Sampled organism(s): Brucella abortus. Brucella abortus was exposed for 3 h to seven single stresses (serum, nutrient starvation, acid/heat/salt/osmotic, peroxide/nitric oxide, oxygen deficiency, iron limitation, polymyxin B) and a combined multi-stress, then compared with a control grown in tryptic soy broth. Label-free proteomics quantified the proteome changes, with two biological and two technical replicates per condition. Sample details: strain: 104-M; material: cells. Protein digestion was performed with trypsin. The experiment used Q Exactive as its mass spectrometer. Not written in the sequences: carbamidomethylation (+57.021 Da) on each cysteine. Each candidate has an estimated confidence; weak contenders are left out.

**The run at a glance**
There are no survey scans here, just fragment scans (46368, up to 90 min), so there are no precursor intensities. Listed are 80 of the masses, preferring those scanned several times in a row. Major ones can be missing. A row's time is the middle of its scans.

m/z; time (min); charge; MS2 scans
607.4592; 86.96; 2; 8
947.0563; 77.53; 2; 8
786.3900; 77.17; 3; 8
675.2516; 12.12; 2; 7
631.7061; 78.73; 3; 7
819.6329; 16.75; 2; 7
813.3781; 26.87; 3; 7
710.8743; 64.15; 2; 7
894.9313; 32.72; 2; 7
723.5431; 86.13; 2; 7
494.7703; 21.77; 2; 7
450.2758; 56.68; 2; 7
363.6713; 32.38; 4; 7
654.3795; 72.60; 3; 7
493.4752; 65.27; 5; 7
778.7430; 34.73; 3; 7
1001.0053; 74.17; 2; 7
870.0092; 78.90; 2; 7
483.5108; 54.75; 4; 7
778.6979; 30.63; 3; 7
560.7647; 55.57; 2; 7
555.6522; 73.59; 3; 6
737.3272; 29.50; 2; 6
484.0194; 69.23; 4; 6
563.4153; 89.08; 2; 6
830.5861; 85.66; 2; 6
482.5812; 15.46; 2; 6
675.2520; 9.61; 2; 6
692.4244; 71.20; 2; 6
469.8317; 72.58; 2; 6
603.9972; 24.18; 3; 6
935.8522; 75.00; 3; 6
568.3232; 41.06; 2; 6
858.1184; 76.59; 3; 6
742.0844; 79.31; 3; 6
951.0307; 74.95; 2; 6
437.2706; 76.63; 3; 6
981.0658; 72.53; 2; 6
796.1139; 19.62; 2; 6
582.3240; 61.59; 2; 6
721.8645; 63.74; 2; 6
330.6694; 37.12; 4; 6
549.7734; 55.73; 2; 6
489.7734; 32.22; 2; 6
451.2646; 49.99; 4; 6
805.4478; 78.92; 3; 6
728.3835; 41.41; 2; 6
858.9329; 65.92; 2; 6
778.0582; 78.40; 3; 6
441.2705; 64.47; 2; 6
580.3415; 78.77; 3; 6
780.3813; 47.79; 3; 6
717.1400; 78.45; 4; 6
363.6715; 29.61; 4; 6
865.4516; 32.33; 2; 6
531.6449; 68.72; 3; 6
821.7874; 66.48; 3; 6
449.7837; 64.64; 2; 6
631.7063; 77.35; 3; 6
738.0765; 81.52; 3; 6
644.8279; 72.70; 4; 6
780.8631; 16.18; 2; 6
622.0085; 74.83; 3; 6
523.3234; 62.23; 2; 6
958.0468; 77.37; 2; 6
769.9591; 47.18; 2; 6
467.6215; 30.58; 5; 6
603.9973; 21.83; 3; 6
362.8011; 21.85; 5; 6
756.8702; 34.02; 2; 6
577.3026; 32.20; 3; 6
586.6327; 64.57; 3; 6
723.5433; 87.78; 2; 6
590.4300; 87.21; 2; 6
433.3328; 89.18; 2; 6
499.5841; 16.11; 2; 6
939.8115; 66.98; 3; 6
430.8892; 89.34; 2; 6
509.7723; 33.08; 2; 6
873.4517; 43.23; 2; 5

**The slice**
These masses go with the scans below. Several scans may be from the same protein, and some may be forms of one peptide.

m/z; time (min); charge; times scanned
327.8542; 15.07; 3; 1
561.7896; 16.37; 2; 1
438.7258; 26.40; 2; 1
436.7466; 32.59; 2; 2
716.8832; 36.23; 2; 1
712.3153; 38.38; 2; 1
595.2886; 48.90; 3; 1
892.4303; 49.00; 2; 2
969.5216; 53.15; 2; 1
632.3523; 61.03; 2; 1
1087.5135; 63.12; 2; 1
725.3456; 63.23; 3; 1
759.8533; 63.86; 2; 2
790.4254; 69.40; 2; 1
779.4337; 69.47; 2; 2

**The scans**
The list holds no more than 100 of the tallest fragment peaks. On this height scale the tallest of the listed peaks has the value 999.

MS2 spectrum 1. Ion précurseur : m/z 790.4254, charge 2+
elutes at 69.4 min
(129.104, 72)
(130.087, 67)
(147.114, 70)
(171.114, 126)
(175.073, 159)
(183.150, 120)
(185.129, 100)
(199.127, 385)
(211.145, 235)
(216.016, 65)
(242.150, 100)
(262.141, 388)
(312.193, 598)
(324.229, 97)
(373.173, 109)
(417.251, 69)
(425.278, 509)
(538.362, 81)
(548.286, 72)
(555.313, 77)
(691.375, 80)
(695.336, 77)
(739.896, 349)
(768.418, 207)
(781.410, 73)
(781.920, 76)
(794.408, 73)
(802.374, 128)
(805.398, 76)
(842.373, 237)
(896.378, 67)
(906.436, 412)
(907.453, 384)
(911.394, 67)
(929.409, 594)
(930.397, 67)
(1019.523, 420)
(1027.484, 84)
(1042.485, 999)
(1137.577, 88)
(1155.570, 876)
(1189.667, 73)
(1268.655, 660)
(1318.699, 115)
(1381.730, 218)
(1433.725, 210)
Fragment matches: 147.114 = y1, 262.141 = y2, 842.373 = y8, 929.409 = y9, 1042.485 = y10, 1155.570 = y11, 1268.655 = y12, 1381.730 = y13, 691.375 = y13^2+, 739.896 = y14^2+, 312.193 = b3, 425.278 = b4, 538.362 = b5, 1318.699 = b13, 1433.725 = b14, 129.104 = y1-18, 130.087 = y1-17, 911.394 = y9-18, 1137.577 = y11-18, 171.114 = a2, 781.410 = prec-18^2+, 781.920 = prec-17^2+, 183.150 = PI-28 internal, 211.145 = PI internal, 242.150 = AGI internal, 324.229 = PIL internal
Possible peptides:
* TPILILSGMAGIEDK and a sodium ion in place of a proton (+21.982 Da), position not fixed by the fragments: very likely
From: Cell cycle response regulator CtrA (ctrA, Q9ZHS1)

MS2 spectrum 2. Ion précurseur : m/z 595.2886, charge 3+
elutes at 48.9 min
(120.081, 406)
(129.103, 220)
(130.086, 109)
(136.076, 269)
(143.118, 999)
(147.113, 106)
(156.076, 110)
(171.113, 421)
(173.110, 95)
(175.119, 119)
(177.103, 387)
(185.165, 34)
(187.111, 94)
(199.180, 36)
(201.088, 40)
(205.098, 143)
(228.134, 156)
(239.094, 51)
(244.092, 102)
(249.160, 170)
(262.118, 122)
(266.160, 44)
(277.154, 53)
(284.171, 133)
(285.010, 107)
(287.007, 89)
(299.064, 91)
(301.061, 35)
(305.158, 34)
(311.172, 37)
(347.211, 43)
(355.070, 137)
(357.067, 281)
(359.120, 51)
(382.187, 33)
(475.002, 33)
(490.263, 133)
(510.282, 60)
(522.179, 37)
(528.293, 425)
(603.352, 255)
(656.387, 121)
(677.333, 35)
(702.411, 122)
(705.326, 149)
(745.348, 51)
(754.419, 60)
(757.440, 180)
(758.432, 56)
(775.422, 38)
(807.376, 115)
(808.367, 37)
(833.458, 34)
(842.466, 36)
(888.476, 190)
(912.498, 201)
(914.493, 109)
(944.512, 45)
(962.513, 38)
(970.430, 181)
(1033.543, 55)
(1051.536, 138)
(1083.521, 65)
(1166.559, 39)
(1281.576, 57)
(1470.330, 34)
Fragment matches: 147.113 = y1, 284.171 = y2, 528.293 = y4, 656.387 = y5, 757.440 = y6, 888.476 = y7, 1051.536 = y8, 1166.559 = y9, 705.326 = y12^2+, 807.376 = y14^2+, 171.113 = b2, 228.134 = b3, 129.103 = y1-18, 130.086 = y1-17, 266.160 = y2-18, 510.282 = y4-18, 143.118 = a2, 177.103 = GF-28 internal, 205.098 = GF internal, 244.092 = GAD internal, 262.118 = GFG internal, 359.120 = GADD internal, 382.187 = PFH internal, 120.081 = imm(F), 136.076 = imm(Y)
Possible peptides:
* GLGFGADDYMTKPFHK: near certain
From: Cell cycle response regulator CtrA (ctrA, Q9ZHS1)

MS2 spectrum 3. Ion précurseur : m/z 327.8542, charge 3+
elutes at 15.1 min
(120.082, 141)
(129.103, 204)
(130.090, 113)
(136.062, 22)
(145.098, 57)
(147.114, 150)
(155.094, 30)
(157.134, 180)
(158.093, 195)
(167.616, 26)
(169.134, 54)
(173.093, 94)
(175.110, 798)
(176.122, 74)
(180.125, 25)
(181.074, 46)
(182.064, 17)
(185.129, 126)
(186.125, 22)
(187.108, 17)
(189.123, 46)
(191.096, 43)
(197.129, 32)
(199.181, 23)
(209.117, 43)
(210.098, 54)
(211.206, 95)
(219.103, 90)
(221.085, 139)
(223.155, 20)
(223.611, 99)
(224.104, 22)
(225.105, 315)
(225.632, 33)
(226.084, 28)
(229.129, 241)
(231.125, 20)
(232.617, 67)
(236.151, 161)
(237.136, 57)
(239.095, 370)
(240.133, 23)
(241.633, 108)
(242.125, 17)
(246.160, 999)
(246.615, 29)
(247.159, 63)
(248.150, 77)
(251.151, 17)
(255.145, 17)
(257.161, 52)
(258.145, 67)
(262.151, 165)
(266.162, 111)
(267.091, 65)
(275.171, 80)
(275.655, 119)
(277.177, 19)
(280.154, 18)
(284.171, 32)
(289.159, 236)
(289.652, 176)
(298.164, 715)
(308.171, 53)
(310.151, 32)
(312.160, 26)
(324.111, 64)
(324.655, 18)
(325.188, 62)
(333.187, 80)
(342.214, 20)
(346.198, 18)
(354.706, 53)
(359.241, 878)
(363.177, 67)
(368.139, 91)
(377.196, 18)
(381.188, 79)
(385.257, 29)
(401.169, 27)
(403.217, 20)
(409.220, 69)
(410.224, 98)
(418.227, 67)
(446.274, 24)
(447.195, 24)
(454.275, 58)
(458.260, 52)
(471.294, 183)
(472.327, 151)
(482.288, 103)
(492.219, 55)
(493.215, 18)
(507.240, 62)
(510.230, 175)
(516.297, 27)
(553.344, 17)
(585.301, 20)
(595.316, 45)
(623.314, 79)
Fragment matches: 246.160 = y2, 359.241 = y3, 180.125 = y3^2+, 472.327 = y4, 266.162 = b2, 381.188 = b3, 191.096 = b3^2+, 510.230 = b4, 623.314 = b5, 312.160 = b5^2+, 158.093 = y1-17, 229.129 = y2-17, 342.214 = y3-17, 248.150 = b2-18, 363.177 = b3-18, 492.219 = b4-18, 246.615 = b4-18^2+, 595.316 = a5
Possible peptides:
* HKDELIAR: very likely
From: Cell cycle response regulator CtrA (ctrA, Q9ZHS1)

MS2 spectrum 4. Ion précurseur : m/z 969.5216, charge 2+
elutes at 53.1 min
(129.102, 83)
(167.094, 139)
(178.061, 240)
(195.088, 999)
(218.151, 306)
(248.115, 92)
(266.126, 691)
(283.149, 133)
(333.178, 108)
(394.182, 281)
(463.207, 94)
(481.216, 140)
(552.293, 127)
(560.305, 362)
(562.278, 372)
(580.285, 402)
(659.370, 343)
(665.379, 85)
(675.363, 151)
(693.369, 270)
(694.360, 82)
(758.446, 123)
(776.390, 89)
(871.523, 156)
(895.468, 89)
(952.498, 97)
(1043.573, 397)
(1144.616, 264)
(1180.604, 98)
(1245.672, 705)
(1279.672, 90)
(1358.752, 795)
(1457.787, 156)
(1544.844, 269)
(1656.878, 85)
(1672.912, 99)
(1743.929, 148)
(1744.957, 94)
Fragment matches: 218.151 = y2, 333.178 = y3, 560.305 = y5, 659.370 = y6, 758.446 = y7, 871.523 = y8, 1043.573 = y10, 1144.616 = y11, 1245.672 = y12, 1358.752 = y13, 1544.844 = y15, 1672.912 = y16, 1743.929 = y17, 195.088 = b2, 266.126 = b3, 394.182 = b4, 481.216 = b5, 580.285 = b6, 693.369 = b7, 895.468 = b9, 952.498 = b10, 1180.604 = b12, 1279.672 = b13, 129.102 = y1-18, 248.115 = b3-18, 463.207 = b5-18, 562.278 = b6-18, 675.363 = b7-18, 776.390 = b8-18, 167.094 = a2, 552.293 = a6, 665.379 = a7
Possible peptides:
* GHAQSVITTGDLVVNLDAK: near certain
From: Cell cycle response regulator CtrA (ctrA, Q9ZHS1)

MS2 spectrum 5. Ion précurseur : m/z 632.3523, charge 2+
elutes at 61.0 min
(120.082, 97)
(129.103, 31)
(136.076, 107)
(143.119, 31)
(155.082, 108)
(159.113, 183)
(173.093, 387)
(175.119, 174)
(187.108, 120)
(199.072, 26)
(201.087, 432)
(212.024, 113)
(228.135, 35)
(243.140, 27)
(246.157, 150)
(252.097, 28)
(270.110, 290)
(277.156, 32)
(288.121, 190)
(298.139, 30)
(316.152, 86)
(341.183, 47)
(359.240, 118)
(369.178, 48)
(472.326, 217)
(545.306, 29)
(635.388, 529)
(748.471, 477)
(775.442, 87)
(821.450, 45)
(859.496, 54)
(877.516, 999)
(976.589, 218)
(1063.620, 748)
Fragment matches: 175.119 = y1, 246.157 = y2, 359.240 = y3, 472.326 = y4, 635.388 = y5, 748.471 = y6, 877.516 = y7, 976.589 = y8, 1063.620 = y9, 201.087 = b2, 288.121 = b3, 859.496 = y7-18, 270.110 = b3-18, 369.178 = b4-18, 173.093 = a2, 159.113 = SV-28 internal, 187.108 = SV internal, 277.156 = LY internal, 298.139 = ESV-18 internal, 316.152 = ESV internal, 136.076 = imm(Y)
Possible peptides:
* AESVELYLLAR: near certain
From: Ribosomal RNA large subunit methyltransferase E (rlmE, Q578H4)

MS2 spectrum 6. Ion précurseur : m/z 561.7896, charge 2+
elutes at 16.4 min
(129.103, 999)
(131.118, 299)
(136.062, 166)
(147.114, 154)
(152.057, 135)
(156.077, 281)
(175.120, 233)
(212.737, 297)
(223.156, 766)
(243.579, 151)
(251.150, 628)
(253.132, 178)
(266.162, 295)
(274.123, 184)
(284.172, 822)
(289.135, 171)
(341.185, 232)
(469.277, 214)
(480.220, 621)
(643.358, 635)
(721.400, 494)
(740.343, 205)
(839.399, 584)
Fragment matches: 147.114 = y1, 284.172 = y2, 643.358 = y5, 251.150 = b2, 480.220 = b4, 289.135 = b5^2+, 740.343 = b6, 839.399 = b7, 129.103 = y1-18, 266.162 = y2-18, 223.156 = a2
Possible peptides:
* HLNDPYVHK: near certain
From: Ribosomal RNA large subunit methyltransferase E (rlmE, Q578H4)

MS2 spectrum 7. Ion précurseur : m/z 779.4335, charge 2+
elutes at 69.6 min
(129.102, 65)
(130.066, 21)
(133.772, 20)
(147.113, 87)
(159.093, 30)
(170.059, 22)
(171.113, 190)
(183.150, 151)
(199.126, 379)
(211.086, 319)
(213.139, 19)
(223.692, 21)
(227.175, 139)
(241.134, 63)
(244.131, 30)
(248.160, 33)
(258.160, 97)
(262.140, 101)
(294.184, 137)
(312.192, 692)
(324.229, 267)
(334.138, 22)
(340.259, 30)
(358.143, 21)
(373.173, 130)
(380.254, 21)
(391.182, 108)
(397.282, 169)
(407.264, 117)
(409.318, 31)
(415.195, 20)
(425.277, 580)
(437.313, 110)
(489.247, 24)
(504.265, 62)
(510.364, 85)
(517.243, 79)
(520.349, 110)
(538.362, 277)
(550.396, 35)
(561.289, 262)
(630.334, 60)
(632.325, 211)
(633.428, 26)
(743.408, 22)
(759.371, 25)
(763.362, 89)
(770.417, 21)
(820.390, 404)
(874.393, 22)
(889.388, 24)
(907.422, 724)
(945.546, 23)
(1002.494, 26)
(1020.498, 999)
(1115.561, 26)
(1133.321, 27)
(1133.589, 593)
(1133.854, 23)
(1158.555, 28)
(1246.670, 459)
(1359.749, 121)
Relative to scan 1, this peptide measures about 21.98 Da lighter. Shared peaks include scan 1's b3, b4, b5, y1 and y2. Shifted by that mass: scan 1's y8 to 820.390, y9 to 907.422, y10 to 1020.498, y11 to 1133.589, y12 to 1246.670.
Fragment matches: 147.113 = y1, 262.140 = y2, 391.182 = y3, 504.265 = y4, 561.289 = y5, 632.325 = y6, 763.362 = y7, 820.390 = y8, 907.422 = y9, 1020.498 = y10, 1133.589 = y11, 1246.670 = y12, 1359.749 = y13, 312.192 = b3, 425.277 = b4, 538.362 = b5, 129.102 = y1-18, 244.131 = y2-18, 373.173 = y3-18, 1002.494 = y10-18, 1115.561 = y11-18, 294.184 = b3-18, 407.264 = b4-18, 520.349 = b5-18, 633.428 = b6-18, 171.113 = a2, 397.282 = a4, 510.364 = a5, 770.417 = prec-18^2+, 227.175 = IL internal, 324.229 = PIL internal, 340.259 = ILI internal, 437.313 = PILI internal, 550.396 = PILIL internal
Possible peptides:
* TPILILSGMAGIEDK: near certain
From: Cell cycle response regulator CtrA (ctrA, Q9ZHS1)

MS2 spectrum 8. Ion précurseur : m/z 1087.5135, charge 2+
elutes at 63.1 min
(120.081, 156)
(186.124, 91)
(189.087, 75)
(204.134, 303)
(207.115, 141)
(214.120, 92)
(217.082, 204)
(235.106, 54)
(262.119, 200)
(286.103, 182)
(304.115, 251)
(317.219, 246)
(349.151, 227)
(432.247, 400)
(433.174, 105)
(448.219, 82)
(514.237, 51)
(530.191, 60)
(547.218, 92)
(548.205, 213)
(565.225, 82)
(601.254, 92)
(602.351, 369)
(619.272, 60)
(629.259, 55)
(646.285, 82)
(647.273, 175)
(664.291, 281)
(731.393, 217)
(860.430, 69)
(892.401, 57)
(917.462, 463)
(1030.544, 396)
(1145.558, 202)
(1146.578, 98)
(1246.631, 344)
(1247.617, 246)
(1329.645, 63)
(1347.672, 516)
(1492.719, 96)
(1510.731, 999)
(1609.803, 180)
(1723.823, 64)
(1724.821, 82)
Fragment matches: 204.134 = y2, 317.219 = y3, 432.247 = y4, 602.351 = y6, 731.393 = y7, 860.430 = y8, 917.462 = y9, 1030.544 = y10, 1145.558 = y11, 1246.631 = y12, 1347.672 = y13, 1510.731 = y14, 1609.803 = y15, 1723.823 = y16, 217.082 = b2, 304.115 = b3, 565.225 = b5, 664.291 = b6, 186.124 = y2-18, 1329.645 = y13-18, 1492.719 = y14-18, 286.103 = b3-18, 433.174 = b4-18, 547.218 = b5-18, 548.205 = b5-17, 646.285 = b6-18, 647.273 = b6-17, 189.087 = a2, 207.115 = SF-28 internal, 214.120 = NV internal, 235.106 = SF internal, 262.119 = FN internal, 349.151 = SFN internal, 448.219 = SFNV internal, 120.081 = imm(F), 1724.821 = y16 isotope
Possible peptides:
* SESFNVYTTDLGEEGIDLGK: near certain
From: Cell cycle response regulator CtrA (ctrA, Q9ZHS1)

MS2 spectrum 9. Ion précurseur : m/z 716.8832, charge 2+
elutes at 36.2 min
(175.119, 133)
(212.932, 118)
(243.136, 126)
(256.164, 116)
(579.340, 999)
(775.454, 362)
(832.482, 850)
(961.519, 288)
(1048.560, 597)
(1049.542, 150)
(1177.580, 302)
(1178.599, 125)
Fragment matches: 175.119 = y1, 579.340 = y5, 775.454 = y7, 832.482 = y8, 961.519 = y9, 1048.560 = y10, 1177.580 = y11, 256.164 = b3, 243.136 = IE internal
Possible peptides:
* AAIESEGPVPGLHR: near certain
From: Ribonuclease HII (rnhB, Q57EX6)

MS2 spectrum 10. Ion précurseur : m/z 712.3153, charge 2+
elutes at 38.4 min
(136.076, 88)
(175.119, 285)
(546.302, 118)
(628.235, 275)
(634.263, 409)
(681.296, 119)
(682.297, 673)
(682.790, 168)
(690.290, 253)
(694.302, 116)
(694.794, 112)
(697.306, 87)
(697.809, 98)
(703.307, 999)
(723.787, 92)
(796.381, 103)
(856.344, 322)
Fragment matches: -
Possible peptides: unassigned

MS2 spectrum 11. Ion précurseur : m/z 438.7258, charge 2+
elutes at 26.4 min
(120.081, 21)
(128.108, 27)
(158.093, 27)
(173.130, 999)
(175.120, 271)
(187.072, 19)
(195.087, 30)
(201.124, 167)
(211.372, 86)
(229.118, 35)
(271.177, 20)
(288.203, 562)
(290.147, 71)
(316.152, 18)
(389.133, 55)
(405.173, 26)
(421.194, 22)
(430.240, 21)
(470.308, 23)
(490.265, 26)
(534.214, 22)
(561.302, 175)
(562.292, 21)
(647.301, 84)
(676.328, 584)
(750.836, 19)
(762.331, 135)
Fragment matches: 175.120 = y1, 288.203 = y2, 490.265 = y4, 561.302 = y5, 676.328 = y6, 201.124 = b2, 316.152 = b3, 158.093 = y1-17, 271.177 = y2-17, 173.130 = a2, 187.072 = DA internal, 389.133 = DASD internal
Possible peptides:
* SIDASDIR: near certain
From: Ribonuclease HII (rnhB, Q57EX6)
Likely also present: IDIEDDR/2 at m/z 438.21, with 229.118 = b2, 290.147 = y2, 405.173 = y3, 534.214 = y4, 647.301 = y5, 762.331 = y6

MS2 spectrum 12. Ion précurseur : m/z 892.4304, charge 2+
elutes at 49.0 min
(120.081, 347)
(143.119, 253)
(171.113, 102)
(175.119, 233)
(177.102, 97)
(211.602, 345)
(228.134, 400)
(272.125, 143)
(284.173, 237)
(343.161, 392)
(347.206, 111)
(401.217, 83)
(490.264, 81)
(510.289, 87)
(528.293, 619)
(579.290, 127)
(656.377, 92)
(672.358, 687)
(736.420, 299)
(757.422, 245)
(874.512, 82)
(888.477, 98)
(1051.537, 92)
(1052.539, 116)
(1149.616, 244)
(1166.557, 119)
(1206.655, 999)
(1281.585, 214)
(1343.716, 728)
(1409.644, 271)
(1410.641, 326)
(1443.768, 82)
The same neutral mass as scan 2, at another charge and at about the same time. Shared peaks include scan 2's b3, y2, y4, y5, y6, y7, y8 and y9.
Fragment matches: 284.173 = y2, 528.293 = y4, 656.377 = y5, 757.422 = y6, 888.477 = y7, 1051.537 = y8, 1166.557 = y9, 1281.585 = y10, 1409.644 = y12, 171.113 = b2, 228.134 = b3, 143.119 = a2, 120.081 = imm(F), 1052.539 = y8 isotope, 1410.641 = y12 isotope
Possible peptides:
* GLGFGADDYMTKPFHK: near certain
From: Cell cycle response regulator CtrA (ctrA, Q9ZHS1)

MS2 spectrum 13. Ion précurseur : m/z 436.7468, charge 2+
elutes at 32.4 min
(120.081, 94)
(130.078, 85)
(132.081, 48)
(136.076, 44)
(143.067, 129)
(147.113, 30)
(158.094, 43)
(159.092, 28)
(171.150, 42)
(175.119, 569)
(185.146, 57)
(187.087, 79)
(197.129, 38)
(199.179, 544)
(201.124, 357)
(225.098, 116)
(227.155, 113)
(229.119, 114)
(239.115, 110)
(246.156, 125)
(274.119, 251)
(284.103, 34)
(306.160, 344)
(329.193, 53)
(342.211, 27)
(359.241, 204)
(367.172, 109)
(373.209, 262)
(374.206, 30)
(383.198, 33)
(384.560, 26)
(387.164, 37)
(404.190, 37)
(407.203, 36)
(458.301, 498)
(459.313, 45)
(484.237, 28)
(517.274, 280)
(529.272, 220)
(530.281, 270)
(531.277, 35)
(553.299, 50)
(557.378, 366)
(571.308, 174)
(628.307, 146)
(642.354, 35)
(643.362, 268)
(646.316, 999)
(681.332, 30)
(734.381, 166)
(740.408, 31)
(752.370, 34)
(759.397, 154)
Fragment matches: 175.119 = y1, 404.190 = y3, 517.274 = y4, 646.316 = y5, 759.397 = y6, 158.094 = y1-17, 387.164 = y3-17, 628.307 = y5-18, 199.179 = a2
Possible peptides:
* LIEINDR: very likely
From: Ribosomal RNA large subunit methyltransferase E (rlmE, Q578H4)
Likely also present: THQLNSAVVLAR/3 at m/z 436.92, with 239.115 = b2, 246.156 = y2, 359.241 = y3, 367.172 = b3, 557.378 = y5, 681.332 = b6, 752.370 = b7

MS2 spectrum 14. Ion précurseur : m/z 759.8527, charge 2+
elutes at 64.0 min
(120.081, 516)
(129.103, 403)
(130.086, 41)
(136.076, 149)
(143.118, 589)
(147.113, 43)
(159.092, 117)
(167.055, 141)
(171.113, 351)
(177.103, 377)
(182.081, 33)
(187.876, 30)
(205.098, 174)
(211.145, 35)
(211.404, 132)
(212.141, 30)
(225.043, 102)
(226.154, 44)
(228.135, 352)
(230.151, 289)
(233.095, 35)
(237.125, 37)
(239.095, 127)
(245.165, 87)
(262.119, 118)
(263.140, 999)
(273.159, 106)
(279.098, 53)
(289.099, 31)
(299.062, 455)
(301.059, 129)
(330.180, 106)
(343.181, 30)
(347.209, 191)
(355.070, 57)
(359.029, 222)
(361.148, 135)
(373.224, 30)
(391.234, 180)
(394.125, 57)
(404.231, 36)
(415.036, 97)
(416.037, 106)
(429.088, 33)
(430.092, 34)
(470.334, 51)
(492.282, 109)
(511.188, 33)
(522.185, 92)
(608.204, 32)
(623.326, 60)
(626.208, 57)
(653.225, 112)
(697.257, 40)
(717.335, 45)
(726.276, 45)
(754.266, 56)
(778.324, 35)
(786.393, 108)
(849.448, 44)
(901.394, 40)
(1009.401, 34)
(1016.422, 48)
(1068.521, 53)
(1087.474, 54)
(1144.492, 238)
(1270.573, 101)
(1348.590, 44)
Compared with scan 2, this peptide measures about 265.15 Da lighter. Recurring here: scan 2's b2 and b3. Moved by the same mass: scan 2's y4 to 263.140 (y2 here), y5 to 391.234 (y3 here), y6 to 492.282 (y4 here), y7 to 623.326 (y5 here), y8 to 786.393 (y6 here).
Fragment matches: 263.140 = y2, 391.234 = y3, 492.282 = y4, 623.326 = y5, 786.393 = y6, 1087.474 = y9, 1144.492 = y10, 1348.590 = y12, 171.113 = b2, 228.135 = b3, 373.224 = y3-18, 1009.401 = b10-18, 143.118 = a2, 177.103 = GF-28 internal, 205.098 = GF internal, 212.141 = TK-18 internal, 226.154 = KP internal, 230.151 = TK internal, 233.095 = MT internal, 262.119 = GFG internal, 279.098 = DY internal, 394.125 = DDY internal, 511.188 = DYMT internal, 120.081 = imm(F), 136.076 = imm(Y)
Possible peptides:
* GLGFGADDYMTKPF: near certain
From: Cell cycle response regulator CtrA (ctrA, Q9ZHS1)

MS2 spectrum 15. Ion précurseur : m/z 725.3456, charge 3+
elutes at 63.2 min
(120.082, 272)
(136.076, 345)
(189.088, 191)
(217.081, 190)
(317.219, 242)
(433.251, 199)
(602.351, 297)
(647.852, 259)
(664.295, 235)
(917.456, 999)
Same neutral mass as scan 8, in a different charge state and at about the same time. Recurring here: scan 8's b2, b6, y3, y6 and y9.
Fragment matches: 317.219 = y3, 602.351 = y6, 917.456 = y9, 217.081 = b2, 664.295 = b6, 189.088 = a2, 120.082 = imm(F), 136.076 = imm(Y)
Possible peptides:
* SESFNVYTTDLGEEGIDLGK: very likely
From: Cell cycle response regulator CtrA (ctrA, Q9ZHS1)

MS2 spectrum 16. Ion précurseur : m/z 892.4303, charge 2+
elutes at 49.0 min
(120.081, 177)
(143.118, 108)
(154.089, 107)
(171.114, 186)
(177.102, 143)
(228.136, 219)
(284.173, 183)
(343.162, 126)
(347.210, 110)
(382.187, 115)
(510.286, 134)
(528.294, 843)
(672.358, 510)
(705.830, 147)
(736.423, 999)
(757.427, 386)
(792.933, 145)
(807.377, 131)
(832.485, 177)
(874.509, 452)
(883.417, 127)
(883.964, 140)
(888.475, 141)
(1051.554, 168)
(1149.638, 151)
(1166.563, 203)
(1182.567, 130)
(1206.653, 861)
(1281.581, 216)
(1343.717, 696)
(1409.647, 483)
Same precursor as scan 12 and at about the same time. The peaks in common include scan 12's y2, y4, y6, y7, y8, y9, y10 and y12.
Fragment matches: 284.173 = y2, 528.294 = y4, 757.427 = y6, 888.475 = y7, 1051.554 = y8, 1166.563 = y9, 1281.581 = y10, 1409.647 = y12, 807.377 = y14^2+, 171.114 = b2, 228.136 = b3, 510.286 = y4-18, 143.118 = a2, 883.417 = prec-18^2+, 382.187 = PFH internal, 120.081 = imm(F)
Possible peptides:
* GLGFGADDYMTKPFHK: near certain
From: Cell cycle response regulator CtrA (ctrA, Q9ZHS1)

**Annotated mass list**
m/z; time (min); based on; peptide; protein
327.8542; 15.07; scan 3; HKDELIAR; ctrA
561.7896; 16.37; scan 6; HLNDPYVHK; rlmE
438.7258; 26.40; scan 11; SIDASDIR; rnhB
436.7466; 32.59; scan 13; LIEINDR; rlmE
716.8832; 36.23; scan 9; AAIESEGPVPGLHR; rnhB
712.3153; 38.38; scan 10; unknown; -
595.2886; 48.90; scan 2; GLGFGADDYMTKPFHK; ctrA
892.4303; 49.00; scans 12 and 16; GLGFGADDYMTKPFHK; ctrA
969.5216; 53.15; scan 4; GHAQSVITTGDLVVNLDAK; ctrA
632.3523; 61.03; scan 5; AESVELYLLAR; rlmE
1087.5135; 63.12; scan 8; SESFNVYTTDLGEEGIDLGK; ctrA
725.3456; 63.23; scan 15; SESFNVYTTDLGEEGIDLGK; ctrA
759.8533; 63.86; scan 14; GLGFGADDYMTKPF; ctrA
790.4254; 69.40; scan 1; TPILILSGMAGIEDK + a sodium ion in place of a proton (+21.982 Da) (site open); ctrA
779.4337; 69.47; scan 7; TPILILSGMAGIEDK; ctrA

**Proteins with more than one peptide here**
- Scans 1, 2, 3, 4, 7, 8, 12, 14, 15 and 16: 6 peptides of Cell cycle response regulator CtrA (ctrA, Q9ZHS1). These scans cover residues 22-41, 73-87, 90-111 and 121-139 of its 232 residues.
- Scans 5, 6 and 13: 3 peptides of Ribosomal RNA large subunit methyltransferase E (rlmE, Q578H4). These scans cover residues 46-54, 68-74 and 226-236 of its 240 residues.
- Scans 9 and 11: 2 peptides of Ribonuclease HII (rnhB, Q57EX6). These scans cover residues 99-106 and 195-208 of its 220 residues.